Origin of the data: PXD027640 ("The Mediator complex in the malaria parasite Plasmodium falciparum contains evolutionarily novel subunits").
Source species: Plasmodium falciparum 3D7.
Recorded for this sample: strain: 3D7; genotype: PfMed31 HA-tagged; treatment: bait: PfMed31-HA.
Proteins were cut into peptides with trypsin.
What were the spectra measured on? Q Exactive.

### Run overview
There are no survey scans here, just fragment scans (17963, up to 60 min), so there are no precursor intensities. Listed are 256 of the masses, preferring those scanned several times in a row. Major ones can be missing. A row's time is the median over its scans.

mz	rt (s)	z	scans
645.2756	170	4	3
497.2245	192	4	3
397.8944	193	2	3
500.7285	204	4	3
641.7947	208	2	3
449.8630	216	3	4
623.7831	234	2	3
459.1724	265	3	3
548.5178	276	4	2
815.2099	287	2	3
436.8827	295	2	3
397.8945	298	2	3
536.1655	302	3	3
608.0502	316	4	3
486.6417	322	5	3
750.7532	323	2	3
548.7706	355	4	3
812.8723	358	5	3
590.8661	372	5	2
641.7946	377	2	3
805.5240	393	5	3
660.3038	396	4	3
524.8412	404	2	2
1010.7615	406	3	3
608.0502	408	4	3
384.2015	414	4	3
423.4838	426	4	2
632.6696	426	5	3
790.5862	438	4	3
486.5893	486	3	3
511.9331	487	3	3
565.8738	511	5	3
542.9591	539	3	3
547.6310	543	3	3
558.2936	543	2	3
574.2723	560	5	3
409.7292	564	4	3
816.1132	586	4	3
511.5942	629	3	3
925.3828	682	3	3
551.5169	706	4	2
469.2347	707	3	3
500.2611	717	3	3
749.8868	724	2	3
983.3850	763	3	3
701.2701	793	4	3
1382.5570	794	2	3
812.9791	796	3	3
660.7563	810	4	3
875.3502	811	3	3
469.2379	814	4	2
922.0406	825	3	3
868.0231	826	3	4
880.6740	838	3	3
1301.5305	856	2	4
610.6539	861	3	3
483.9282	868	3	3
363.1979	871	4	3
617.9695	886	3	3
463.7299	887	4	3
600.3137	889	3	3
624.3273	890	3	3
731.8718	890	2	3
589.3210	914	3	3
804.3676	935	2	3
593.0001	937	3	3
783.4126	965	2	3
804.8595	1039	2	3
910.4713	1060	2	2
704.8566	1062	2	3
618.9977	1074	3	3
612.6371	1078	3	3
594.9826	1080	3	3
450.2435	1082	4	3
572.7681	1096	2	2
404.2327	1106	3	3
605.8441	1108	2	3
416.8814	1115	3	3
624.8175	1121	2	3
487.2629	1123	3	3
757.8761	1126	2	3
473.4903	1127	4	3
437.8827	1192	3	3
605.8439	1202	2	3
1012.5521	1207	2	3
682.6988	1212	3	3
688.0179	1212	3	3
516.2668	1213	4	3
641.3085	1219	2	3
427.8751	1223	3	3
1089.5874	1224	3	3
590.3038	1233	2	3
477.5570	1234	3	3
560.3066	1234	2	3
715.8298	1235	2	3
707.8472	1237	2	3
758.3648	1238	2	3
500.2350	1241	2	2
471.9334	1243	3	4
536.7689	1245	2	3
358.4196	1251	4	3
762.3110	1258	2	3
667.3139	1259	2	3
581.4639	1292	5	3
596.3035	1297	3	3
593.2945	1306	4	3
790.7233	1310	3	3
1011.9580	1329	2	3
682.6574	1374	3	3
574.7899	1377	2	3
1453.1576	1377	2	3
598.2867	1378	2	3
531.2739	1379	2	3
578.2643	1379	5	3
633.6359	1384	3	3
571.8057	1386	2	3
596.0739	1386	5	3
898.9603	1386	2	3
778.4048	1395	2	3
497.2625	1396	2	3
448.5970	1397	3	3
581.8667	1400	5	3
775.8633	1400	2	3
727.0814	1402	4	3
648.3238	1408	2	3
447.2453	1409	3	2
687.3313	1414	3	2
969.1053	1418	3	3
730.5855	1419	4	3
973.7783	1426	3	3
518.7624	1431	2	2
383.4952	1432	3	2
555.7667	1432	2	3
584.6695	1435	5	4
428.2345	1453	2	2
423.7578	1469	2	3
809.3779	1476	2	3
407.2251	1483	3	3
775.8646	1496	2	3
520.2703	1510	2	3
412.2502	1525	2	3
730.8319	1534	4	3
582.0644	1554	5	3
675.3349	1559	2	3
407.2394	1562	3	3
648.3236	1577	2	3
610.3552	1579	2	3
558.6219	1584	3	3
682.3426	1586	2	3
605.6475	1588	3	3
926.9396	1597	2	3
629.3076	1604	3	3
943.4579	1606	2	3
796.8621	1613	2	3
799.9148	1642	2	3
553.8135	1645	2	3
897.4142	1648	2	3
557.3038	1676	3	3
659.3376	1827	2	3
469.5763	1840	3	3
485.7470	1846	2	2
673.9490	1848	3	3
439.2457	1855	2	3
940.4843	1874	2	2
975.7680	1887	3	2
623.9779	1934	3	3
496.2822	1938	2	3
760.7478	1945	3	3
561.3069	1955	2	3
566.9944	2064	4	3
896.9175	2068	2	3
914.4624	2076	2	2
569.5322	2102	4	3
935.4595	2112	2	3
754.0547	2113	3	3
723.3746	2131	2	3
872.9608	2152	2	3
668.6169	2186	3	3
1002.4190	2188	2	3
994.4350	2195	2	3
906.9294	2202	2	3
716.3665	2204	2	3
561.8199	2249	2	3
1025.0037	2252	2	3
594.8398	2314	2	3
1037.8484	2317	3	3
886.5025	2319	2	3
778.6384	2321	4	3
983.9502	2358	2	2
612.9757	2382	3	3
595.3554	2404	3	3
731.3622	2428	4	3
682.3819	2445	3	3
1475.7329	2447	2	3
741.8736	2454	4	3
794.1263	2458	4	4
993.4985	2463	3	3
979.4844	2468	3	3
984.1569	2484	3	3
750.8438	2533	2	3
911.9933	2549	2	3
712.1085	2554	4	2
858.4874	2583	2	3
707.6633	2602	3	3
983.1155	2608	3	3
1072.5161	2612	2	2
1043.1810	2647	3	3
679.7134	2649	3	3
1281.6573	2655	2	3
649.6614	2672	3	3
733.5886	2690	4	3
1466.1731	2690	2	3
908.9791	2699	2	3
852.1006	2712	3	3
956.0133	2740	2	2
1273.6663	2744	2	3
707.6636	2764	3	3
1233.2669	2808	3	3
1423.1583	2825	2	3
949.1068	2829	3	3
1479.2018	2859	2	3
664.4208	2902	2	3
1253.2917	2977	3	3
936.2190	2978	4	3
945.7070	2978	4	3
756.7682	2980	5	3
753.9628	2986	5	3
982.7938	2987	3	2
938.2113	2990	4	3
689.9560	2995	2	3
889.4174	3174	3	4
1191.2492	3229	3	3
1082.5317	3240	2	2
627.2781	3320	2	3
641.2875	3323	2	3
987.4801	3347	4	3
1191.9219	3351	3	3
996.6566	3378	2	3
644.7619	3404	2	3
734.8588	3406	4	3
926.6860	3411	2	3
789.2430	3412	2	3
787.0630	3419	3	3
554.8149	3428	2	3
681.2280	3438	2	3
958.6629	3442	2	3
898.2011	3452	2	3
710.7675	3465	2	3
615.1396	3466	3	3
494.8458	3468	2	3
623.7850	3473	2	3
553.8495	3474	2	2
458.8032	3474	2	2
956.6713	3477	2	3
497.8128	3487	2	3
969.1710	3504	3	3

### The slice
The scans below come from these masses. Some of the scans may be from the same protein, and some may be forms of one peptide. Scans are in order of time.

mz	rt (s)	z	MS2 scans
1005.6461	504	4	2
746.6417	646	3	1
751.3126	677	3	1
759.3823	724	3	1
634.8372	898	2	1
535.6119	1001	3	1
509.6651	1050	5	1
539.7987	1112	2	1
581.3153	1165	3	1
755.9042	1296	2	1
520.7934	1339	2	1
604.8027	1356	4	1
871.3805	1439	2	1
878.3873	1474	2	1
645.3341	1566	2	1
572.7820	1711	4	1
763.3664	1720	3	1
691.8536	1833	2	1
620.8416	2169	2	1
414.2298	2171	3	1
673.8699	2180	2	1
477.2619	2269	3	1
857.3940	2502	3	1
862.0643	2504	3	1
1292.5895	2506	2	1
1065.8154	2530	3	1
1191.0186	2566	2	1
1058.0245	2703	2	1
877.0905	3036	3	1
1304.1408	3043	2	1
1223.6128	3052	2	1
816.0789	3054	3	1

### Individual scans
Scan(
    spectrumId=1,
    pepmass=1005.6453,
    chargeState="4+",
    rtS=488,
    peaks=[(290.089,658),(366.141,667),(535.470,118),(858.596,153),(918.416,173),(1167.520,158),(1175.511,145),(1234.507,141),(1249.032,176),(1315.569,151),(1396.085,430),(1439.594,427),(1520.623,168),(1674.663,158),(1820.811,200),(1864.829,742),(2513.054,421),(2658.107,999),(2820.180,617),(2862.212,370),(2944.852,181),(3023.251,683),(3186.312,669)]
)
Identified fragments: nothing assigned
Putative IDs: no reliable match

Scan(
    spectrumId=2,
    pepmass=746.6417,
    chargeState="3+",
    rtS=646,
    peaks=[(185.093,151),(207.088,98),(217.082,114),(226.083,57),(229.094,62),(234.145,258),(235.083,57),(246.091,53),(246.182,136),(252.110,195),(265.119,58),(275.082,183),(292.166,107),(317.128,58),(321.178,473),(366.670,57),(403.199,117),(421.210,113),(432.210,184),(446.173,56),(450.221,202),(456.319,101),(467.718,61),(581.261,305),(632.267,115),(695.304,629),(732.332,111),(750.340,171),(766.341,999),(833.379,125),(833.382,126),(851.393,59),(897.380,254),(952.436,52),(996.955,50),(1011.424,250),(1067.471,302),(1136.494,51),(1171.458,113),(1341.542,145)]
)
Identified fragments: {"234.145": "y2", "321.178": "y3", "450.221": "y4", "581.261": "y5", "695.304": "y6", "766.341": "y7", "897.380": "y8", "1011.424": "y9", "1171.458": "y10", "292.166": "b2", "421.210": "b3", "750.340": "b6", "851.393": "b7", "952.436": "b8", "1067.471": "b9", "1341.542": "b11", "432.210": "y4-H2O", "403.199": "b3-H2O", "632.267": "b5-NH3", "732.332": "b6-H2O", "366.670": "b6-H2O++", "833.379": "b7-H2O", "467.718": "b8-H2O++", "217.082": "int(TD)", "229.094": "int(NN)", "246.091": "int(NM)", "275.082": "int(C(cam)N)", "317.128": "int(NMA)", "446.173": "int(ANME)"}
Putative IDs: {"KYENNTTTDC(cam)NMANMESSK": "99%"}
Protein: Exoribonuclease, putative (PF3D7_1337300, A0A5K1K8K9)

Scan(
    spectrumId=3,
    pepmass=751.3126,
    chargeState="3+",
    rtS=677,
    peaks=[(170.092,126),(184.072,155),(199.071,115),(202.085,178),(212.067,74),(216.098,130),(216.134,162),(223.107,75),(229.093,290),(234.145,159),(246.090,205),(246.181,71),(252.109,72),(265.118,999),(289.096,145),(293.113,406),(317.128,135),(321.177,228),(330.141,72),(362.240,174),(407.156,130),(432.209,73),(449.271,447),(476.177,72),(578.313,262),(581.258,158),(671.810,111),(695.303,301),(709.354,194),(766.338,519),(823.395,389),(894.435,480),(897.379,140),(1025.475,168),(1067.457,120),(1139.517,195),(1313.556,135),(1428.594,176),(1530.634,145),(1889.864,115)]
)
Identified fragments: {"362.240": "y3", "449.271": "y4", "578.313": "y5", "709.354": "y6", "823.395": "y7", "894.435": "y8", "1025.475": "y9", "1139.517": "y10", "1313.556": "y11", "1428.594": "y12", "293.113": "b2", "407.156": "b3", "216.134": "y4-H2O++", "265.118": "a2", "216.098": "int(NT)", "229.093": "int(NN)", "246.090": "int(NM)", "289.096": "int(C(pam)N)", "317.128": "int(NMA)", "330.141": "int(NNT)", "432.209": "int(ESSK)"}
Putative IDs: {"YENNTTTDC(pam)NMANMESSKK": "85%", "something else": "15%"}
Protein: Exoribonuclease, putative (PF3D7_1337300, A0A5K1K8K9)

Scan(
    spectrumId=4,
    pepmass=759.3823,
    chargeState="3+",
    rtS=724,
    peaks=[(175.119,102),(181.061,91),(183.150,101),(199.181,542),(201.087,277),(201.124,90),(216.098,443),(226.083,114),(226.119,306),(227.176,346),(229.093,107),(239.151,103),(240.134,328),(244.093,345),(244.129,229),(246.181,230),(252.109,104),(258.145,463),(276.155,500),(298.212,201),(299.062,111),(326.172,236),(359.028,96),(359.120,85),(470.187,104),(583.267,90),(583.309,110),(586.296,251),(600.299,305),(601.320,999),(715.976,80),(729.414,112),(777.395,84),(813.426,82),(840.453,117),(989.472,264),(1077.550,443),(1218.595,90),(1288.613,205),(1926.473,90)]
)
Identified fragments: {"276.155": "y2", "601.320": "y5", "729.414": "y6", "1077.550": "y9", "244.093": "b2", "359.120": "b3", "600.299": "b5", "258.145": "y2-H2O", "583.309": "y5-H2O", "840.453": "y7-NH3", "226.083": "b2-H2O", "470.187": "b4-NH3", "583.267": "b5-NH3", "216.098": "a2", "244.129": "int(DK)", "326.172": "int(PLD)"}
Putative IDs: {"NEDKIDKNEIGYQKPLDEK": "90%"}
Protein: DNA/RNA-binding protein ALBA2 (ALBA2, Q8IDN4)

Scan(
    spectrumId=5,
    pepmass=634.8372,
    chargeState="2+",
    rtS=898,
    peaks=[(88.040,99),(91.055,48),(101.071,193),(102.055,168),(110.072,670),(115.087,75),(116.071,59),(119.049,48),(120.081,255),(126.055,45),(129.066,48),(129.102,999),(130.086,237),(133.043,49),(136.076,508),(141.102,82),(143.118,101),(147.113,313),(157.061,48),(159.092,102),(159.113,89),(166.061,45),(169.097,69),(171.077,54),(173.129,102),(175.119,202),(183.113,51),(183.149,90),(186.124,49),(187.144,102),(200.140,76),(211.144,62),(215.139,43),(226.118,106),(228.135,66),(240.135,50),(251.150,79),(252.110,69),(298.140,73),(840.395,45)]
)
Identified fragments: nothing assigned
Putative IDs: unidentified

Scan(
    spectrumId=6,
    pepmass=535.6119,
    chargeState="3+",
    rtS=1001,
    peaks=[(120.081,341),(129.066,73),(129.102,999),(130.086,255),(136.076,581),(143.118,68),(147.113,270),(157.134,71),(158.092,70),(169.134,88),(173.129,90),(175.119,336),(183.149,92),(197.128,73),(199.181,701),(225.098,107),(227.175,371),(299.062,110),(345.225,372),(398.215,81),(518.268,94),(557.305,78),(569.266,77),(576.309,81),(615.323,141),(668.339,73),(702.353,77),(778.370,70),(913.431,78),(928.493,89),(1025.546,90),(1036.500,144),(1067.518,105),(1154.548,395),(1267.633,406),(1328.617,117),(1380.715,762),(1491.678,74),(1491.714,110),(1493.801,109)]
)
Identified fragments: {"147.113": "y1", "778.370": "y6", "129.102": "y1-H2O", "130.086": "y1-NH3"}
Putative IDs: {"KVGDDIAKETQSWK": "60%", "something else": "40%"}
Protein: 60S ribosomal protein L12, putative (PF3D7_0517000, Q8I3T8), if the peptide is right

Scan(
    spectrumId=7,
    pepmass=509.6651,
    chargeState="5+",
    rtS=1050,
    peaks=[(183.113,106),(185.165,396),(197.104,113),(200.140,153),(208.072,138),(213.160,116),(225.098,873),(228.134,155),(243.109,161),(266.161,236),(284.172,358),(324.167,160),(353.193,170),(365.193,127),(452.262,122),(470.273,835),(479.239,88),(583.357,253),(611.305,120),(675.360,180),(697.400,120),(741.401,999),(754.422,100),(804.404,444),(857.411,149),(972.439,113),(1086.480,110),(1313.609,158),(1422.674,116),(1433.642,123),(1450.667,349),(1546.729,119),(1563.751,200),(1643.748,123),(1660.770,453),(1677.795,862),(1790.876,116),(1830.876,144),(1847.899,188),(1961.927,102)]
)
Identified fragments: {"284.172": "y2", "470.273": "y4", "583.357": "y5", "697.400": "y6", "754.422": "y7", "857.411": "b7", "972.439": "b8", "1086.480": "b9", "1313.609": "b11", "1450.667": "b12", "1563.751": "b13", "1677.795": "b14", "1790.876": "b15", "1847.899": "b16", "1961.927": "b17", "266.161": "y2-H2O", "353.193": "y3-H2O", "452.262": "y4-H2O", "1433.642": "b12-NH3", "1546.729": "b13-NH3", "1660.770": "b14-NH3", "1830.876": "b16-NH3", "1422.674": "a12", "185.165": "int(LV-CO)", "197.104": "int(SH-CO)", "200.140": "int(NL-CO)", "213.160": "int(LV)", "225.098": "int(SH)", "228.134": "int(NL)", "243.109": "int(QN)", "324.167": "int(VSH)", "365.193": "int(LNH)", "479.239": "int(NLNH)"}
Putative IDs: {"KKNEQNDDNLNHLNLGNLVSHK": "99%"}
Protein: Exoribonuclease, putative (PF3D7_1337300, A0A5K1K8K9)

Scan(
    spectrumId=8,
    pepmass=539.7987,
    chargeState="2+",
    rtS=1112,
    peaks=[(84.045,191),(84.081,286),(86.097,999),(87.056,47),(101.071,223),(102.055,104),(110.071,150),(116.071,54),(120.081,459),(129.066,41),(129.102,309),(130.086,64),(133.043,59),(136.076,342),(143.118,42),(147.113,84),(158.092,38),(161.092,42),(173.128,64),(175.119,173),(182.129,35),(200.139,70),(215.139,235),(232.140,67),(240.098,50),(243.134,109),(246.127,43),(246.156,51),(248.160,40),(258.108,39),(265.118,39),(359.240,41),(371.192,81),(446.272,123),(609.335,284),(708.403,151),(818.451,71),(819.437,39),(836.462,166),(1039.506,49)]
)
Identified fragments: {"175.119": "y1", "246.156": "y2", "359.240": "y3", "446.272": "y4", "609.335": "y5", "708.403": "y6", "836.462": "y7", "243.134": "b2", "371.192": "b3", "158.092": "y1-NH3", "818.451": "y7-H2O", "819.437": "y7-NH3", "215.139": "a2", "240.098": "int(EQ-H2O)", "258.108": "int(EQ)", "84.045": "imm(E-H2O)", "86.097": "imm(L/I)", "101.071": "imm(Q)", "102.055": "imm(E)", "136.076": "imm(Y)"}
Putative IDs: {"LEQVYSIAR": "99%"}
Protein: 60S ribosomal protein L12, putative (PF3D7_0517000, Q8I3T8)

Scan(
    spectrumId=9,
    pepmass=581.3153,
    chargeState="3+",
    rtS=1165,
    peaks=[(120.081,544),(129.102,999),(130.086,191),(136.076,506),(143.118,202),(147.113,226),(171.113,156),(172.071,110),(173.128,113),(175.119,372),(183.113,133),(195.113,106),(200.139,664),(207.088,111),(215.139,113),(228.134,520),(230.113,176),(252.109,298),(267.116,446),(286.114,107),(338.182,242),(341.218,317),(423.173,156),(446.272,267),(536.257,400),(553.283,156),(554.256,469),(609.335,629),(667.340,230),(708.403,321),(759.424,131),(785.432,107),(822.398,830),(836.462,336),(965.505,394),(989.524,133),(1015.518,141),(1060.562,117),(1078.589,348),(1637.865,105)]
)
Relative to scan 8, the neutral mass is about 663.34 Da heavier. The peaks in common include scan 8's y1, y4, y5, y6 and y7.
Identified fragments: {"175.119": "y1", "446.272": "y4", "609.335": "y5", "708.403": "y6", "836.462": "y7", "965.505": "y8", "1078.589": "y9", "252.109": "b2", "423.173": "b4", "536.257": "b5", "759.424": "b7-H2O", "286.114": "int(NGN)", "136.076": "imm(Y)"}
Putative IDs: {"HNGNLKLEQVYSIAR": "99%"}
Protein: 60S ribosomal protein L12, putative (PF3D7_0517000, Q8I3T8)

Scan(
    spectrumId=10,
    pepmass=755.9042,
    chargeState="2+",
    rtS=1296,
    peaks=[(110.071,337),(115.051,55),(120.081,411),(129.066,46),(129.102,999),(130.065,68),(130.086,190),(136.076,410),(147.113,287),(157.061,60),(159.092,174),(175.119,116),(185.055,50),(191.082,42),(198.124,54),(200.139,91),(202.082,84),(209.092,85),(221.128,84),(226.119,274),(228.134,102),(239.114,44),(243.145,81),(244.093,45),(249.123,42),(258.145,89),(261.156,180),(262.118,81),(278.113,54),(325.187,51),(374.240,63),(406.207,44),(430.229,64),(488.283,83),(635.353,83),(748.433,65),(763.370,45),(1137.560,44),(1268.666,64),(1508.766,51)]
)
Identified fragments: {"147.113": "y1", "261.156": "y2", "374.240": "y3", "488.283": "y4", "635.353": "y5", "748.433": "y6", "1268.666": "y10", "243.145": "b2", "406.207": "b3", "763.370": "b6", "1137.560": "b9", "129.102": "y1-H2O", "130.086": "y1-NH3", "226.119": "b2-NH3", "200.139": "int(NL-CO)", "228.134": "int(NL)", "262.118": "int(FN)", "278.113": "int(NY)", "120.081": "imm(F)", "136.076": "imm(Y)"}
Putative IDs: {"KNYTQQIFNLNK": "99%"}
Protein: Exoribonuclease, putative (PF3D7_1337300, A0A5K1K8K9)

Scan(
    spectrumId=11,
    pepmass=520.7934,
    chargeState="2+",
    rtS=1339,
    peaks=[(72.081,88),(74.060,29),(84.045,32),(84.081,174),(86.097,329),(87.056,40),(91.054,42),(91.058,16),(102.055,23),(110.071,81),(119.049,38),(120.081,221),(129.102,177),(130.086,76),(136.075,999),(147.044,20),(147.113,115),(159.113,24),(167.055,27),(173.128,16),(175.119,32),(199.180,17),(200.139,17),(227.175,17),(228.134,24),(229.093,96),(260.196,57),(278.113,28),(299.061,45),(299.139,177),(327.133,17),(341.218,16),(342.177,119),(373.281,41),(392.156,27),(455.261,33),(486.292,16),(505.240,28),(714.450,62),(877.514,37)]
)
Identified fragments: {"147.113": "y1", "260.196": "y2", "373.281": "y3", "714.450": "y6", "877.514": "y7", "327.133": "b2", "129.102": "y1-H2O", "130.086": "y1-NH3", "299.139": "a2", "199.180": "int(II-CO)", "200.139": "int(NI-CO)", "227.175": "int(II)", "228.134": "int(NI)", "229.093": "int(NN)", "278.113": "int(YN)", "341.218": "int(NII)", "342.177": "int(NNI)", "392.156": "int(YNN)", "455.261": "int(NNII)", "505.240": "int(YNNI)", "84.081": "imm(K-NH3)", "86.097": "imm(L/I)", "87.056": "imm(N)", "136.075": "imm(Y)"}
Putative IDs: {"YYNNIILK": "99%"}
Protein: Exoribonuclease, putative (PF3D7_1337300, A0A5K1K8K9)

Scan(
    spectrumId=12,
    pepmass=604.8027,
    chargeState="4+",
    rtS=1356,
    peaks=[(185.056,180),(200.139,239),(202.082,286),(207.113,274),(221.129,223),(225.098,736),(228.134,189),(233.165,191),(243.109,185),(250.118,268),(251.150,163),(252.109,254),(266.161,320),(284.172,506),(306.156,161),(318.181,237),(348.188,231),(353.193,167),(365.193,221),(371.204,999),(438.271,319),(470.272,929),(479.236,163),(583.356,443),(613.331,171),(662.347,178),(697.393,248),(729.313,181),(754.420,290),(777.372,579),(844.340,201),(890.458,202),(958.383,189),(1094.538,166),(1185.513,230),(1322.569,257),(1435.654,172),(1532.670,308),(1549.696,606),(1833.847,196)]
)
Against scan 7, this peptide measures about 128.11 Da lighter. Shared peaks include scan 7's y2, y4, y5, y6 and y7. Moved by the same mass: scan 7's b7 to 729.313 (b6 here), b8 to 844.340 (b7 here), b9 to 958.383 (b8 here), b11 to 1185.513 (b10 here), b12 to 1322.569 (b11 here).
Identified fragments: {"284.172": "y2", "371.204": "y3", "470.272": "y4", "583.356": "y5", "697.393": "y6", "754.420": "y7", "729.313": "b6", "844.340": "b7", "958.383": "b8", "1185.513": "b10", "1322.569": "b11", "1435.654": "b12", "1549.696": "b13", "1833.847": "b16", "266.161": "y2-H2O", "353.193": "y3-H2O", "1532.670": "b13-NH3", "200.139": "int(NL-CO)", "225.098": "int(SH)", "228.134": "int(NL)", "243.109": "int(QN)", "251.150": "int(HL)", "252.109": "int(NH)", "365.193": "int(LNH)", "479.236": "int(NLNH)"}
Putative IDs: {"KNEQNDDNLNHLNLGNLVSHK": "99%"}
Protein: Exoribonuclease, putative (PF3D7_1337300, A0A5K1K8K9)

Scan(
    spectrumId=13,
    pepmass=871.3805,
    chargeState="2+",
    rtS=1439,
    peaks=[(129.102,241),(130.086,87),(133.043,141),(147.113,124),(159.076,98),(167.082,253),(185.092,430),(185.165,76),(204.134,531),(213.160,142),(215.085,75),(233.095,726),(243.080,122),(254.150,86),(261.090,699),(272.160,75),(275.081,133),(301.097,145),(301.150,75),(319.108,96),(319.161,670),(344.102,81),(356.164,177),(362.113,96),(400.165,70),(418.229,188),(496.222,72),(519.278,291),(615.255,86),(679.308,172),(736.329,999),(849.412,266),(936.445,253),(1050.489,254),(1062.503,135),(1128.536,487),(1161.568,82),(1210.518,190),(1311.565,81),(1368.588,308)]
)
Identified fragments: {"147.113": "y1", "204.134": "y2", "319.161": "y3", "418.229": "y4", "519.278": "y5", "679.308": "y6", "736.329": "y7", "849.412": "y8", "936.445": "y9", "1050.489": "y10", "1210.518": "y11", "1311.565": "y12", "1368.588": "y13", "261.090": "b2", "129.102": "y1-H2O", "130.086": "y1-NH3", "301.150": "y3-H2O", "243.080": "b2-H2O", "356.164": "b3-H2O", "233.095": "a2", "159.076": "int(GT)", "254.150": "int(LGT-H2O)", "272.160": "int(LGT)", "275.081": "int(C(cam)N)", "301.097": "int(GTC(cam)-H2O)", "319.108": "int(GTC(cam))", "344.102": "int(C(cam)NS-H2O)", "362.113": "int(C(cam)NS)", "133.043": "imm(C(cam))"}
Putative IDs: {"EMLGTC(cam)NSIGC(cam)TVDGK": "99%"}
Protein: 60S ribosomal protein L12, putative (PF3D7_0517000, Q8I3T8)

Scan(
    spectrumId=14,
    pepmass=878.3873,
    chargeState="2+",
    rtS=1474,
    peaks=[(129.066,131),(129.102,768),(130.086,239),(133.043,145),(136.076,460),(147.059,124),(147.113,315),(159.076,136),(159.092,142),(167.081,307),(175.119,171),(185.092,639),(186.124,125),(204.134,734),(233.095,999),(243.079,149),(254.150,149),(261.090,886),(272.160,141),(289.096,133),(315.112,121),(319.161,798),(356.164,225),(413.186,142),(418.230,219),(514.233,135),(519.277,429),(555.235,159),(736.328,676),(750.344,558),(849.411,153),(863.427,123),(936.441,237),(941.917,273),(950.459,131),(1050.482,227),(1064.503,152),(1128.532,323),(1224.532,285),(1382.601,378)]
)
Against scan 13, this peptide measures about 14.01 Da heavier. The peaks in common include scan 13's y2, y3, y4, y5, y7, y8, y9 and y10. Shifted by that mass: scan 13's y11 to 1224.532, y13 to 1382.601.
Identified fragments: {"147.113": "y1", "204.134": "y2", "319.161": "y3", "418.230": "y4", "519.277": "y5", "736.328": "y7", "849.411": "y8", "936.441": "y9", "1050.482": "y10", "1224.532": "y11", "1382.601": "y13", "261.090": "b2", "129.102": "y1-H2O", "130.086": "y1-NH3", "186.124": "y2-H2O", "243.079": "b2-H2O", "356.164": "b3-H2O", "413.186": "b4-H2O", "514.233": "b5-H2O", "233.095": "a2", "159.076": "int(GT)", "254.150": "int(LGT-H2O)", "272.160": "int(LGT)", "289.096": "int(C(pam)N)", "133.043": "imm(C(cam))"}
Putative IDs: {"EMLGTC(pam)NSIGC(cam)TVDGK": "90%"}
Protein: 60S ribosomal protein L12, putative (PF3D7_0517000, Q8I3T8)

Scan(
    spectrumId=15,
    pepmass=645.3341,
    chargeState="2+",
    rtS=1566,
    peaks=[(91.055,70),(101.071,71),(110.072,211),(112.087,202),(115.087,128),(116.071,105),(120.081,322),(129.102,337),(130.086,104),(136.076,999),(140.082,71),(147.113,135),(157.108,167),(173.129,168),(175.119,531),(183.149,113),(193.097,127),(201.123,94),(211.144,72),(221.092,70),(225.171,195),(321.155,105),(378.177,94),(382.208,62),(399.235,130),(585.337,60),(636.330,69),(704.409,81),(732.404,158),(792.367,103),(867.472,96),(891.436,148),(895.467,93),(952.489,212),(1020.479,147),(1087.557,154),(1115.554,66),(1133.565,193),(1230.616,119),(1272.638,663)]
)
Identified fragments: {"175.119": "y1", "792.367": "y6", "891.436": "y7", "1020.479": "y8", "1133.565": "y9", "399.235": "b3", "585.337": "b5", "732.404": "b6", "895.467": "b7", "952.489": "b8", "1115.554": "b9", "157.108": "y1-H2O", "321.155": "y2-NH3", "378.177": "y3-NH3", "382.208": "b3-NH3", "704.409": "a6", "867.472": "a7", "1087.557": "a9", "636.330": "prec-H2O++", "193.097": "int(YG-CO)", "221.092": "int(YG)", "112.087": "imm(R-NH3)", "120.081": "imm(F)", "136.076": "imm(Y)"}
Putative IDs: {"RLEVSFYGYR": "99%"}
Protein: Exoribonuclease, putative (PF3D7_1337300, A0A5K1K8K9)

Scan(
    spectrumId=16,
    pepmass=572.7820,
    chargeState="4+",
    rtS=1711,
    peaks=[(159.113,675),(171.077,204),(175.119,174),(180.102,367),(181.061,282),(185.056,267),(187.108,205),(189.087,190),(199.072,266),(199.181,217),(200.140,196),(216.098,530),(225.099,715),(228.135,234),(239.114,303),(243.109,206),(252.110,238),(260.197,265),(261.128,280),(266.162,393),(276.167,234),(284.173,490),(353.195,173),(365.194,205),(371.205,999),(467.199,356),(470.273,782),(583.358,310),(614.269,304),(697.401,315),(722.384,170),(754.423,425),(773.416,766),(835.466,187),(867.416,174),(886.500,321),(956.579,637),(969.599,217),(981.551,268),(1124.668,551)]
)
Compared with scan 12, this peptide measures about 128.08 Da lighter. The peaks in common include that scan's y2, y3, y4, y5, y6 and y7.
Identified fragments: {"284.173": "y2", "371.205": "y3", "470.273": "y4", "583.358": "y5", "697.401": "y6", "754.423": "y7", "981.551": "y9", "266.162": "y2-H2O", "353.195": "y3-H2O", "216.098": "a2", "365.194": "int(LNH)"}
Putative IDs: {"NEQNDDNLNHLNLGNLVSHK": "90%"}
Protein: Exoribonuclease, putative (PF3D7_1337300, A0A5K1K8K9)

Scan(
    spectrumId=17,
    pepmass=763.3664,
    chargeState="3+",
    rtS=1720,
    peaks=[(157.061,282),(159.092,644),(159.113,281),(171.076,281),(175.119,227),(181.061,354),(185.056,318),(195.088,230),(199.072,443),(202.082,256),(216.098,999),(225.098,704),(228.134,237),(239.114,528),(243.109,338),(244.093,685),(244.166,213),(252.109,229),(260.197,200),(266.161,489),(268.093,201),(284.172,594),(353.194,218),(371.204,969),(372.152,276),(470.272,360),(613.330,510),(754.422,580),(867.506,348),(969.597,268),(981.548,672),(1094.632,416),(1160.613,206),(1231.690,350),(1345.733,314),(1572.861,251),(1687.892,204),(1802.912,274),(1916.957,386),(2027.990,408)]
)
Same neutral mass as scan 16, in a different charge state and at about the same time. Shared peaks include scan 16's y2, y3, y4, y7 and y9.
Identified fragments: {"284.172": "y2", "371.204": "y3", "470.272": "y4", "754.422": "y7", "867.506": "y8", "981.548": "y9", "1094.632": "y10", "1231.690": "y11", "1345.733": "y12", "1572.861": "y14", "1687.892": "y15", "1802.912": "y16", "1916.957": "y17", "244.093": "b2", "372.152": "b3", "266.161": "y2-H2O", "353.194": "y3-H2O", "2027.990": "y18-NH3", "216.098": "a2", "225.098": "int(SH)", "228.134": "int(NL)", "243.109": "int(QN)", "252.109": "int(NH)"}
Putative IDs: {"NEQNDDNLNHLNLGNLVSHK": "90%"}
Protein: Exoribonuclease, putative (PF3D7_1337300, A0A5K1K8K9)

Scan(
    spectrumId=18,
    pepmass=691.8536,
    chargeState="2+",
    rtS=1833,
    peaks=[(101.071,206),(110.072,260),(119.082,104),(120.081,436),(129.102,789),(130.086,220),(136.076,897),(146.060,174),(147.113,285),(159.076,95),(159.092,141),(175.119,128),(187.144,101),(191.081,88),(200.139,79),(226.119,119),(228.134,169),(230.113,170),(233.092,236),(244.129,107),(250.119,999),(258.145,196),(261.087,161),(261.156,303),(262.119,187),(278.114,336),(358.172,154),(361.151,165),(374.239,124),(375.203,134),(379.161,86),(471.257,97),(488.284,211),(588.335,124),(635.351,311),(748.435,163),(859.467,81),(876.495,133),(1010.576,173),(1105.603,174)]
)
Against scan 10, the neutral mass is about 128.10 Da lighter. Recurring here: that scan's y1, y2, y3, y4, y5 and y6. Shifted by that mass: that scan's b3 to 278.114 (b2 here).
Identified fragments: {"147.113": "y1", "261.156": "y2", "374.239": "y3", "488.284": "y4", "635.351": "y5", "748.435": "y6", "876.495": "y7", "1105.603": "y9", "278.114": "b2", "379.161": "b3", "129.102": "y1-H2O", "130.086": "y1-NH3", "244.129": "y2-NH3", "471.257": "y4-NH3", "859.467": "y7-NH3", "261.087": "b2-NH3", "361.151": "b3-H2O", "250.119": "a2", "200.139": "int(NL-CO)", "228.134": "int(NL)", "230.113": "int(TQ)", "262.119": "int(FN)", "358.172": "int(TQQ)", "375.203": "int(IFN)", "101.071": "imm(Q)", "120.081": "imm(F)", "136.076": "imm(Y)"}
Putative IDs: {"NYTQQIFNLNK": "99%"}
Protein: Exoribonuclease, putative (PF3D7_1337300, A0A5K1K8K9)

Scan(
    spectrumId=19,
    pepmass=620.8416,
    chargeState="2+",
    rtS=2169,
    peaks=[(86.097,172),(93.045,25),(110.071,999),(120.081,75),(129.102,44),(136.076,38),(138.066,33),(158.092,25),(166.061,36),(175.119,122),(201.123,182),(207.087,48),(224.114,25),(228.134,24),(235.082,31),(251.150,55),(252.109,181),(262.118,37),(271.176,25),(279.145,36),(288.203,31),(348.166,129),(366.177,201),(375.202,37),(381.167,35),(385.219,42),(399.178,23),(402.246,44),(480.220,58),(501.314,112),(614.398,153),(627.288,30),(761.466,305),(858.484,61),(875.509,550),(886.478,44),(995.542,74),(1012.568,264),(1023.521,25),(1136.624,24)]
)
Identified fragments: {"175.119": "y1", "288.203": "y2", "402.246": "y3", "501.314": "y4", "614.398": "y5", "761.466": "y6", "875.509": "y7", "1012.568": "y8", "366.177": "b3", "480.220": "b4", "627.288": "b5", "158.092": "y1-NH3", "271.176": "y2-NH3", "385.219": "y3-NH3", "858.484": "y7-NH3", "995.542": "y8-NH3", "348.166": "b3-H2O", "201.123": "a2", "224.114": "int(HN-CO)", "228.134": "int(NL)", "251.150": "int(IH)", "252.109": "int(HN)", "262.118": "int(NF)", "375.202": "int(NFI)", "399.178": "int(HNF)", "86.097": "imm(L/I)", "110.071": "imm(H)", "120.081": "imm(F)"}
Putative IDs: {"DIHNFIVNLR": "99%"}
Protein: Exoribonuclease, putative (PF3D7_1337300, A0A5K1K8K9)

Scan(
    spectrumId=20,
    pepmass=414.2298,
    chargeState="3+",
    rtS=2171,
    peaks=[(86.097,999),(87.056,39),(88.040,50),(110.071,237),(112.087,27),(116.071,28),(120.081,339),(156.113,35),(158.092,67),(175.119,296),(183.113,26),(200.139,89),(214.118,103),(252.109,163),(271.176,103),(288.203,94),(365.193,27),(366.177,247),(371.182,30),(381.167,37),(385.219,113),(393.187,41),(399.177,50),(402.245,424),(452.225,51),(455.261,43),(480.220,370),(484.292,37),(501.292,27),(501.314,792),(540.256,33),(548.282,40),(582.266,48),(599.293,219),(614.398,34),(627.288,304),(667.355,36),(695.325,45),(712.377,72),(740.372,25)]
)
Same neutral mass as scan 19, in a different charge state and at about the same time. The peaks in common include that scan's b3, b4, b5, y1, y2, y3, y4 and y5.
Identified fragments: {"175.119": "y1", "288.203": "y2", "402.245": "y3", "501.314": "y4", "614.398": "y5", "366.177": "b3", "480.220": "b4", "627.288": "b5", "740.372": "b6", "158.092": "y1-NH3", "271.176": "y2-NH3", "385.219": "y3-NH3", "484.292": "y4-NH3", "88.040": "a1", "452.225": "a4", "599.293": "a5", "712.377": "a6", "214.118": "int(VN)", "252.109": "int(HN)", "365.193": "int(IHN)", "399.177": "int(HNF)", "86.097": "imm(L/I)", "87.056": "imm(N)", "110.071": "imm(H)", "112.087": "imm(R-NH3)", "120.081": "imm(F)"}
Putative IDs: {"DIHNFIVNLR": "99%"}
Protein: Exoribonuclease, putative (PF3D7_1337300, A0A5K1K8K9)

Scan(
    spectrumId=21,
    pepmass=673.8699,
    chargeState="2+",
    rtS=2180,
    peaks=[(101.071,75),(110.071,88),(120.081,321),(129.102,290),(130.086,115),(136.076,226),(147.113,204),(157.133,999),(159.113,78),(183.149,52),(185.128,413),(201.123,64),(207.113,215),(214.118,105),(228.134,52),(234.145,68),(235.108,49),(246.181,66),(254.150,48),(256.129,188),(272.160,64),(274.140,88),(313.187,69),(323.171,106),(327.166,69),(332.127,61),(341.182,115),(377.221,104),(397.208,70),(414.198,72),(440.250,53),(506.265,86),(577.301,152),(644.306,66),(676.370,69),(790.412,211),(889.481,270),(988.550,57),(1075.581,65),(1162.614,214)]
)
Identified fragments: {"147.113": "y1", "246.181": "y2", "377.221": "y3", "506.265": "y4", "577.301": "y5", "676.370": "y6", "790.412": "y7", "889.481": "y8", "988.550": "y9", "1075.581": "y10", "1162.614": "y11", "185.128": "b2", "272.160": "b3", "129.102": "y1-H2O", "130.086": "y1-NH3", "254.150": "b3-H2O", "341.182": "b4-H2O", "440.250": "b5-H2O", "157.133": "a2", "201.123": "int(IS)", "214.118": "int(VN)", "256.129": "int(SSV-H2O)", "274.140": "int(SSV)", "313.187": "int(VVN)", "332.127": "int(AEM)", "414.198": "int(NVAE)"}
Putative IDs: {"AISSVVNVAEMVK": "99%"}
Protein: DNA/RNA-binding protein ALBA2 (ALBA2, Q8IDN4)

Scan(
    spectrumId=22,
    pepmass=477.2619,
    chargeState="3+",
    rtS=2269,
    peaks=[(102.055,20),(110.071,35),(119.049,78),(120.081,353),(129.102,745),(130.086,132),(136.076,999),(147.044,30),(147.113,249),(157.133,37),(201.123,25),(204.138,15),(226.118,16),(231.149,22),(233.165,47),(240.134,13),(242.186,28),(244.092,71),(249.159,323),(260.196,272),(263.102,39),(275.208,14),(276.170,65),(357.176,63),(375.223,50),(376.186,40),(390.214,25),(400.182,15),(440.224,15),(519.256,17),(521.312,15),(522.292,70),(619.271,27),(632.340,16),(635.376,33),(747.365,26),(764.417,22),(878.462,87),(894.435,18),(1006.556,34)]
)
Identified fragments: {"147.113": "y1", "260.196": "y2", "375.223": "y3", "522.292": "y4", "635.376": "y5", "764.417": "y6", "878.462": "y7", "1006.556": "y8", "129.102": "y1-H2O", "130.086": "y1-NH3", "242.186": "y2-H2O", "249.159": "a2", "244.092": "int(NE)", "263.102": "int(FD)", "276.170": "int(FK)", "357.176": "int(NEL)", "376.186": "int(LFD)", "390.214": "int(FKN)", "519.256": "int(FKNE)", "102.055": "imm(E)", "120.081": "imm(F)", "136.076": "imm(Y)"}
Putative IDs: {"YIFKNELFDIK": "99%"}
Protein: Exoribonuclease, putative (PF3D7_1337300, A0A5K1K8K9)

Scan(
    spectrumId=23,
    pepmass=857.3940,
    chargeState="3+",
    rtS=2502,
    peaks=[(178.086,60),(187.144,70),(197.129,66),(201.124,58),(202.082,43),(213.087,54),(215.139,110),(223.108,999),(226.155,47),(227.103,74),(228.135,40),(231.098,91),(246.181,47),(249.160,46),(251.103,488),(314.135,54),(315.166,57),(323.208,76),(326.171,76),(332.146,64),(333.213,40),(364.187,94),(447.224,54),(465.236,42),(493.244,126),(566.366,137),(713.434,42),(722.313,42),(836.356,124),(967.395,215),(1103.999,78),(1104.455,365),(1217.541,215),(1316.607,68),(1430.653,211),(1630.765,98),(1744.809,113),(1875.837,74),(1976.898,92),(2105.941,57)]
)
Identified fragments: {"246.181": "y2", "333.213": "y3", "493.244": "y4", "722.313": "y6", "836.356": "y7", "967.395": "y8", "1104.455": "y9", "1217.541": "y10", "1316.607": "y11", "1430.653": "y12", "1630.765": "y14", "1744.809": "y15", "1875.837": "y16", "1976.898": "y17", "2105.941": "y18", "1103.999": "y19++", "251.103": "b2", "364.187": "b3", "465.236": "b4", "447.224": "b4-H2O", "223.108": "a2", "187.144": "int(LT-CO)", "197.129": "int(LT-H2O)", "201.124": "int(SI)", "202.082": "int(NS)", "213.087": "int(TE-H2O)", "215.139": "int(LT)", "228.135": "int(IN)", "231.098": "int(TE)", "314.135": "int(TET-H2O)", "315.166": "int(NSI)", "332.146": "int(TET)"}
Putative IDs: {"SYLTETMNSINVLHMNNDC(cam)SVK": "99%"}
Protein: Exoribonuclease, putative (PF3D7_1337300, A0A5K1K8K9)

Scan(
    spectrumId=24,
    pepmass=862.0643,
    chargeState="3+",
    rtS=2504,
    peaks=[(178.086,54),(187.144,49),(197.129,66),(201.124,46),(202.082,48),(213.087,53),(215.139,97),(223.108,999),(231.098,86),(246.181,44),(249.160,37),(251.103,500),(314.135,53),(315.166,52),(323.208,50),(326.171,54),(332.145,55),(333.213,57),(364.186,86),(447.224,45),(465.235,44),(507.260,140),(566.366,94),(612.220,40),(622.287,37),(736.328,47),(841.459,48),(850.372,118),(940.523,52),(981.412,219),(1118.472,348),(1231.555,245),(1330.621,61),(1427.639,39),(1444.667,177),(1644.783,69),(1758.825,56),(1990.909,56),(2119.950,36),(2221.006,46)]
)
Relative to scan 23, this peptide measures about 14.01 Da heavier. Shared peaks include that scan's b2, b3, b4, y2 and y3. Shifted by that mass: that scan's y4 to 507.260, y6 to 736.328, y7 to 850.372, y8 to 981.412, y9 to 1118.472.
Identified fragments: {"246.181": "y2", "333.213": "y3", "507.260": "y4", "622.287": "y5", "736.328": "y6", "850.372": "y7", "981.412": "y8", "1118.472": "y9", "1231.555": "y10", "1330.621": "y11", "1444.667": "y12", "1644.783": "y14", "1758.825": "y15", "1990.909": "y17", "2119.950": "y18", "2221.006": "y19", "251.103": "b2", "364.186": "b3", "465.235": "b4", "1427.639": "y12-NH3", "447.224": "b4-H2O", "223.108": "a2", "187.144": "int(LT-CO)", "197.129": "int(LT-H2O)", "201.124": "int(SI)", "202.082": "int(NS)", "213.087": "int(TE-H2O)", "215.139": "int(LT)", "231.098": "int(TE)", "314.135": "int(TET-H2O)", "315.166": "int(NSI)", "332.145": "int(TET)"}
Putative IDs: {"SYLTETMNSINVLHMNNDC(pam)SVK": "90%"}
Protein: Exoribonuclease, putative (PF3D7_1337300, A0A5K1K8K9)

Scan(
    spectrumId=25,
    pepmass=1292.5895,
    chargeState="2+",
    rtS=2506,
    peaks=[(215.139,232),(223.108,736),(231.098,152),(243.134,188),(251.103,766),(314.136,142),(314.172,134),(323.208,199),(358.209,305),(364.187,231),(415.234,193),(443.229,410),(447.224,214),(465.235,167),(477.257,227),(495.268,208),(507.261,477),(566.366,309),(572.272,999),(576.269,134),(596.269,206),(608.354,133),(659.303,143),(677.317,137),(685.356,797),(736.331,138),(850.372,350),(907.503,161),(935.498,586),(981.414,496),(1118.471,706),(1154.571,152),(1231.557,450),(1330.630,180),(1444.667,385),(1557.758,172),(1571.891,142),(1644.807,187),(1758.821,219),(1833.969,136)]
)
The same neutral mass as scan 24, at another charge and at about the same time. Recurring here: scan 24's y6, y7, y8, y9, y10, y11, y12 and y15.
Identified fragments: {"507.261": "y4", "736.331": "y6", "850.372": "y7", "981.414": "y8", "1118.471": "y9", "1231.557": "y10", "1330.630": "y11", "1444.667": "y12", "1557.758": "y13", "1758.821": "y15", "251.103": "b2", "364.187": "b3", "465.235": "b4", "447.224": "b4-H2O", "576.269": "b5-H2O", "677.317": "b6-H2O", "223.108": "a2", "215.139": "int(LT)", "231.098": "int(TE)"}
Putative IDs: {"SYLTETMNSINVLHMNNDC(pam)SVK": "70%", "something else": "30%"}
Protein: Exoribonuclease, putative (PF3D7_1337300, A0A5K1K8K9), if the peptide is right

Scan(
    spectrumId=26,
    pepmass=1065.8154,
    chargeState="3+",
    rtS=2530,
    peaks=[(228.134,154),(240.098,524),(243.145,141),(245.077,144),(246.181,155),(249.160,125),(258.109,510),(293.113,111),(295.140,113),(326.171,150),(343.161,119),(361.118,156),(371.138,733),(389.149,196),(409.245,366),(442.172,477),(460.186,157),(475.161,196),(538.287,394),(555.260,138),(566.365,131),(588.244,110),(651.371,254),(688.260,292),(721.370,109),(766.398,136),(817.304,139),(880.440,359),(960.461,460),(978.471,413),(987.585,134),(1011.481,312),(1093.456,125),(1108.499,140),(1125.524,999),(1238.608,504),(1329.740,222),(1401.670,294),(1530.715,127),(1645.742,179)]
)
Identified fragments: {"246.181": "y2", "409.245": "y3", "538.287": "y4", "651.371": "y5", "766.398": "y6", "880.440": "y7", "1011.481": "y8", "1125.524": "y9", "1238.608": "y10", "1401.670": "y11", "1530.715": "y12", "1645.742": "y13", "258.109": "b2", "389.149": "b3", "460.186": "b4", "978.471": "b8", "1108.499": "y9-NH3", "240.098": "b2-H2O", "371.138": "b3-H2O", "442.172": "b4-H2O", "555.260": "b5-H2O", "960.461": "b8-H2O", "228.134": "int(LN)", "243.145": "int(NK)", "245.077": "int(DE)", "293.113": "int(EY)", "343.161": "int(NDI)", "361.118": "int(NMD)", "475.161": "int(NMND)", "688.260": "int(PTENMD)"}
Putative IDs: {"EQMALNKYPTENMDEYINMNDIEYVK": "99%"}
Protein: Exoribonuclease, putative (PF3D7_1337300, A0A5K1K8K9)

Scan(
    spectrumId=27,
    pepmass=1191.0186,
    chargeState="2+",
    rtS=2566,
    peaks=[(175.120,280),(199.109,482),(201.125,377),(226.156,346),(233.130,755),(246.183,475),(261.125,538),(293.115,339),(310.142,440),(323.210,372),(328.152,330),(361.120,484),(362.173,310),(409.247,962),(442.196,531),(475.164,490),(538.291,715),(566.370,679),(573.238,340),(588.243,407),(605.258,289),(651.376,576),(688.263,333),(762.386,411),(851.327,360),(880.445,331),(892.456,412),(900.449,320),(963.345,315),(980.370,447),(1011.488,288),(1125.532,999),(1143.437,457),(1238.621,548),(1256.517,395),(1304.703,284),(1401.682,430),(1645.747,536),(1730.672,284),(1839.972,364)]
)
Against scan 26, this peptide measures about 814.40 Da lighter. Recurring here: scan 26's y4, y5, y7, y8, y9, y10, y11 and y13.
Identified fragments: {"246.183": "y2", "409.247": "y3", "538.291": "y4", "651.376": "y5", "880.445": "y7", "1011.488": "y8", "1125.532": "y9", "1238.621": "y10", "1401.682": "y11", "1645.747": "y13", "261.125": "b2", "362.173": "b3", "605.258": "b5", "851.327": "b7", "980.370": "b8", "1143.437": "b9", "1256.517": "b10", "1730.672": "b14", "963.345": "b8-NH3", "233.130": "a2", "199.109": "int(PT)", "293.115": "int(EY)", "310.142": "int(PTE-H2O)", "328.152": "int(PTE)", "361.120": "int(NMD)", "442.196": "int(PTEN)", "475.164": "int(NMND)", "573.238": "int(PTENM)", "688.263": "int(PTENMD)"}
Putative IDs: {"YPTENMDEYINMNDIEYVK": "98%"}
Protein: Exoribonuclease, putative (PF3D7_1337300, A0A5K1K8K9)

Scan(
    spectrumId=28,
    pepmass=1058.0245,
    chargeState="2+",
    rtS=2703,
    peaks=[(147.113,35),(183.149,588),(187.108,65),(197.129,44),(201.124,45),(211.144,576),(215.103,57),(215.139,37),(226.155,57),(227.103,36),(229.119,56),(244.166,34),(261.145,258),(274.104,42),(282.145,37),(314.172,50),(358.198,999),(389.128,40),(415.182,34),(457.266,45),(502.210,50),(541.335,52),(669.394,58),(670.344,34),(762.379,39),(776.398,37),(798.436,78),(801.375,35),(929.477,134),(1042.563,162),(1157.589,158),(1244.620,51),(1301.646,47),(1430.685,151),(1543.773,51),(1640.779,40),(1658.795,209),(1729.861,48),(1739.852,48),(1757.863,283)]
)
Identified fragments: {"261.145": "y2", "358.198": "y3", "457.266": "y4", "226.155": "b2", "541.335": "b5", "669.394": "b6", "798.436": "b7", "929.477": "b8", "1042.563": "b9", "1157.589": "b10", "1244.620": "b11", "1301.646": "b12", "1430.685": "b13", "1543.773": "b14", "1658.795": "b15", "1757.863": "b16", "1640.779": "b15-H2O", "1739.852": "b16-H2O", "1729.861": "a16", "183.149": "int(PL-CO)", "187.108": "int(DV-CO)", "197.129": "int(VP)", "201.124": "int(ID-CO)", "211.144": "int(PL)", "215.103": "int(DV)", "215.139": "int(TI)", "229.119": "int(ID)", "274.104": "int(SGE)", "389.128": "int(DSGE)", "415.182": "int(GEID)", "670.344": "int(PTTIQE)"}
Putative IDs: {"KPTTIQEMIDSGEIDVPLE": "99%"}
Protein: 60S ribosomal protein L12, putative (PF3D7_0517000, Q8I3T8)

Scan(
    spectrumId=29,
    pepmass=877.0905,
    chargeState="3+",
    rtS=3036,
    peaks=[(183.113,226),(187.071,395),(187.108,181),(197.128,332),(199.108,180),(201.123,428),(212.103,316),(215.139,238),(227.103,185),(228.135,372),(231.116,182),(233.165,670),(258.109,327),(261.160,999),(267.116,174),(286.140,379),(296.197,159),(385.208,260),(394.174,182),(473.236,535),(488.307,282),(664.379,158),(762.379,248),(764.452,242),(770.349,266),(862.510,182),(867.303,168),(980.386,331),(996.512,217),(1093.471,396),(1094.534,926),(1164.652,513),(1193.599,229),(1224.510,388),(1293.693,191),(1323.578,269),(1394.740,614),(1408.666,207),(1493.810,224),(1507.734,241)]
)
Identified fragments: {"770.349": "y6", "1094.534": "y9", "1193.599": "y10", "867.303": "b7", "980.386": "b8", "1093.471": "b9", "1224.510": "b10", "1323.578": "b11"}
Putative IDs: {"NNDC(cam)LNNLIMVIVPNLSNYC(cam)VK with a sodium ion in place of a proton (+21.982 Da) (unlocalised)": "40%", "something else": "60%"}
Protein: Exoribonuclease, putative (PF3D7_1337300, A0A5K1K8K9), if the peptide is right

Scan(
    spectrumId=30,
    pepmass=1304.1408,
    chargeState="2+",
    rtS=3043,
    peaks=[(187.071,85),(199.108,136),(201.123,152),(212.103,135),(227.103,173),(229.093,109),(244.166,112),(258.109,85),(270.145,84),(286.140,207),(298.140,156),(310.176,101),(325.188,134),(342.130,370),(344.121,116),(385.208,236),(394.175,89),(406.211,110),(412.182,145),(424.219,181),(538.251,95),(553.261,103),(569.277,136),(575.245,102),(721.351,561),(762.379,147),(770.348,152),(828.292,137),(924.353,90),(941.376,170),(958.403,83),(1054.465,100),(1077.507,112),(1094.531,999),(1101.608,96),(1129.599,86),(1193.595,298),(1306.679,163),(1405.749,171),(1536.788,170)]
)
Identified fragments: {"406.211": "y3", "569.277": "y4", "770.348": "y6", "1094.531": "y9", "1193.595": "y10", "1306.679": "y11", "1405.749": "y12", "1536.788": "y13", "229.093": "b2", "344.121": "b3", "958.403": "b8", "1077.507": "y9-NH3", "828.292": "b7-NH3", "941.376": "b8-NH3", "1054.465": "b9-NH3", "201.123": "int(LS)", "212.103": "int(PN)", "325.188": "int(PNL)"}
Putative IDs: {"NNDC(cam)LNNLIMVIVPNLSNYC(cam)VK": "99%"}
Protein: Exoribonuclease, putative (PF3D7_1337300, A0A5K1K8K9)

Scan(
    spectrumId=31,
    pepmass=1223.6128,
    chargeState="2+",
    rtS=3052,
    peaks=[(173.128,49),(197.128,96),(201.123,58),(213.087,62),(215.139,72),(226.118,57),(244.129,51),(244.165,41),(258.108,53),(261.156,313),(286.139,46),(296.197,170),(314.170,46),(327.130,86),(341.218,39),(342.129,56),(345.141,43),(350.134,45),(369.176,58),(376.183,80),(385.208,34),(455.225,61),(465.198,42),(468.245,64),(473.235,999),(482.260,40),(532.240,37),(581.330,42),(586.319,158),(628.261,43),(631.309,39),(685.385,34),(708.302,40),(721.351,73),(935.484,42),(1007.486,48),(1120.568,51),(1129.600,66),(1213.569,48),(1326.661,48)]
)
Identified fragments: {"261.156": "y2", "376.183": "y3", "473.235": "y4", "586.319": "y5", "685.385": "y6", "935.484": "y8", "1213.569": "y10", "1326.661": "y11", "215.139": "b2", "1007.486": "b9", "1120.568": "b10", "244.129": "y2-NH3", "455.225": "y4-H2O", "197.128": "b2-H2O", "296.197": "b3-H2O", "581.330": "b6-H2O", "173.128": "int(TV-CO)", "201.123": "int(TV)", "213.087": "int(PD)", "286.139": "int(VDA)", "314.170": "int(VVD)", "327.130": "int(PDN)", "341.218": "int(NII)", "350.134": "int(DAY)", "385.208": "int(VVDA)", "465.198": "int(DSYV)"}
Putative IDs: {"ITVVDAYMNIIYDSYVIPDNK": "99%"}
Protein: Exoribonuclease, putative (PF3D7_1337300, A0A5K1K8K9)

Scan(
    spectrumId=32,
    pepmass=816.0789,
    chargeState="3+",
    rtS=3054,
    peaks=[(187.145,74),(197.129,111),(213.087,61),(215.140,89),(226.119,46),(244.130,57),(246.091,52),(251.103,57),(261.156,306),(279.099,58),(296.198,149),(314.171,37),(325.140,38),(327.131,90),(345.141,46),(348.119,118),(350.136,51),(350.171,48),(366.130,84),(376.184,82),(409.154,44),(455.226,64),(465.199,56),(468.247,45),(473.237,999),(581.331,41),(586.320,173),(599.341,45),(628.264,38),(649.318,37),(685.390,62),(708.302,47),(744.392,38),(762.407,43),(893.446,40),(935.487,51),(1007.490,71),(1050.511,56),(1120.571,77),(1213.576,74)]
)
The same neutral mass as scan 31, at another charge and at about the same time. Shared peaks include that scan's b10, y2, y3, y4, y5, y6, y8 and y10.
Identified fragments: {"261.156": "y2", "376.184": "y3", "473.237": "y4", "586.320": "y5", "685.390": "y6", "935.487": "y8", "468.247": "y8++", "1050.511": "y9", "1213.576": "y10", "215.140": "b2", "599.341": "b6", "762.407": "b7", "893.446": "b8", "1007.490": "b9", "1120.571": "b10", "244.130": "y2-NH3", "455.226": "y4-H2O", "197.129": "b2-H2O", "296.198": "b3-H2O", "581.331": "b6-H2O", "744.392": "b7-H2O", "187.145": "a2", "213.087": "int(PD)", "246.091": "int(MN)", "251.103": "int(SY)", "279.099": "int(YD)", "314.171": "int(VVD)", "327.131": "int(PDN)", "348.119": "int(YDS-H2O)", "350.136": "int(DAY)", "350.171": "int(SYV)", "366.130": "int(YDS)", "409.154": "int(YMN)", "465.199": "int(DSYV)"}
Putative IDs: {"ITVVDAYMNIIYDSYVIPDNK": "99%"}
Protein: Exoribonuclease, putative (PF3D7_1337300, A0A5K1K8K9)

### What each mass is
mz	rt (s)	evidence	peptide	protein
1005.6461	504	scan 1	unlabelled	-
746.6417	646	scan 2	KYENNTTTDC(cam)NMANMESSK	Exoribonuclease, putative (A0A5K1K8K9)
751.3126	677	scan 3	YENNTTTDC(pam)NMANMESSKK	Exoribonuclease, putative (A0A5K1K8K9)
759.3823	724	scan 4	NEDKIDKNEIGYQKPLDEK	ALBA2
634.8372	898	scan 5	unlabelled	-
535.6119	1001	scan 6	KVGDDIAKETQSWK (uncertain)	60S ribosomal protein L12, putative (Q8I3T8), if the peptide is right
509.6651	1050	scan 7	KKNEQNDDNLNHLNLGNLVSHK	Exoribonuclease, putative (A0A5K1K8K9)
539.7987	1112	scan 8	LEQVYSIAR	60S ribosomal protein L12, putative (Q8I3T8)
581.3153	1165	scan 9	HNGNLKLEQVYSIAR	60S ribosomal protein L12, putative (Q8I3T8)
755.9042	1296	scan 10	KNYTQQIFNLNK	Exoribonuclease, putative (A0A5K1K8K9)
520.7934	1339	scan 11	YYNNIILK	Exoribonuclease, putative (A0A5K1K8K9)
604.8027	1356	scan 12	KNEQNDDNLNHLNLGNLVSHK	Exoribonuclease, putative (A0A5K1K8K9)
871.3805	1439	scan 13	EMLGTC(cam)NSIGC(cam)TVDGK	60S ribosomal protein L12, putative (Q8I3T8)
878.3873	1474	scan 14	EMLGTC(pam)NSIGC(cam)TVDGK	60S ribosomal protein L12, putative (Q8I3T8)
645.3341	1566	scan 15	RLEVSFYGYR	Exoribonuclease, putative (A0A5K1K8K9)
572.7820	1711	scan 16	NEQNDDNLNHLNLGNLVSHK	Exoribonuclease, putative (A0A5K1K8K9)
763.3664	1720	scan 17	NEQNDDNLNHLNLGNLVSHK	Exoribonuclease, putative (A0A5K1K8K9)
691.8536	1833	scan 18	NYTQQIFNLNK	Exoribonuclease, putative (A0A5K1K8K9)
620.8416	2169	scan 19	DIHNFIVNLR	Exoribonuclease, putative (A0A5K1K8K9)
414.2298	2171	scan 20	DIHNFIVNLR	Exoribonuclease, putative (A0A5K1K8K9)
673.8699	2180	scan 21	AISSVVNVAEMVK	ALBA2
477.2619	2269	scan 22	YIFKNELFDIK	Exoribonuclease, putative (A0A5K1K8K9)
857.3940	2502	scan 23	SYLTETMNSINVLHMNNDC(cam)SVK	Exoribonuclease, putative (A0A5K1K8K9)
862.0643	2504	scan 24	SYLTETMNSINVLHMNNDC(pam)SVK	Exoribonuclease, putative (A0A5K1K8K9)
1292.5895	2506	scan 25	SYLTETMNSINVLHMNNDC(pam)SVK (uncertain)	Exoribonuclease, putative (A0A5K1K8K9), if the peptide is right
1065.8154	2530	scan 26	EQMALNKYPTENMDEYINMNDIEYVK	Exoribonuclease, putative (A0A5K1K8K9)
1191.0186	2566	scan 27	YPTENMDEYINMNDIEYVK	Exoribonuclease, putative (A0A5K1K8K9)
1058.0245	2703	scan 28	KPTTIQEMIDSGEIDVPLE	60S ribosomal protein L12, putative (Q8I3T8)
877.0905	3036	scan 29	NNDC(cam)LNNLIMVIVPNLSNYC(cam)VK + a sodium ion in place of a proton (+21.982 Da) (site open) (only a guess)	Exoribonuclease, putative (A0A5K1K8K9), if the peptide is right
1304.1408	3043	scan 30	NNDC(cam)LNNLIMVIVPNLSNYC(cam)VK	Exoribonuclease, putative (A0A5K1K8K9)
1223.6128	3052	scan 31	ITVVDAYMNIIYDSYVIPDNK	Exoribonuclease, putative (A0A5K1K8K9)
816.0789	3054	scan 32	ITVVDAYMNIIYDSYVIPDNK	Exoribonuclease, putative (A0A5K1K8K9)

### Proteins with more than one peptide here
- Scans 2, 3, 7, 10, 11, 12, 15, 16, 17, 18, 19, 20, 22, 23, 24, 26, 27, 30, 31 and 32: 16 peptides of Exoribonuclease, putative (PF3D7_1337300, A0A5K1K8K9). These scans cover residues 44-53, 59-68, 72-104, 133-140, 152-163, 169-194, 204-225, 300-319, 337-358 and 484-504 of its 903 residues. Scans 25 and 29 may belong here too.
- Scans 4 and 21: 2 peptides of DNA/RNA-binding protein ALBA2 (ALBA2, Q8IDN4). These scans cover residues 48-60 and 141-159 of its 211 residues.
- Scans 8, 9, 13, 14 and 28: 4 peptides of 60S ribosomal protein L12, putative (PF3D7_0517000, Q8I3T8). These scans cover residues 100-114 and 131-165 of its 165 residues. Scan 6 may belong here too.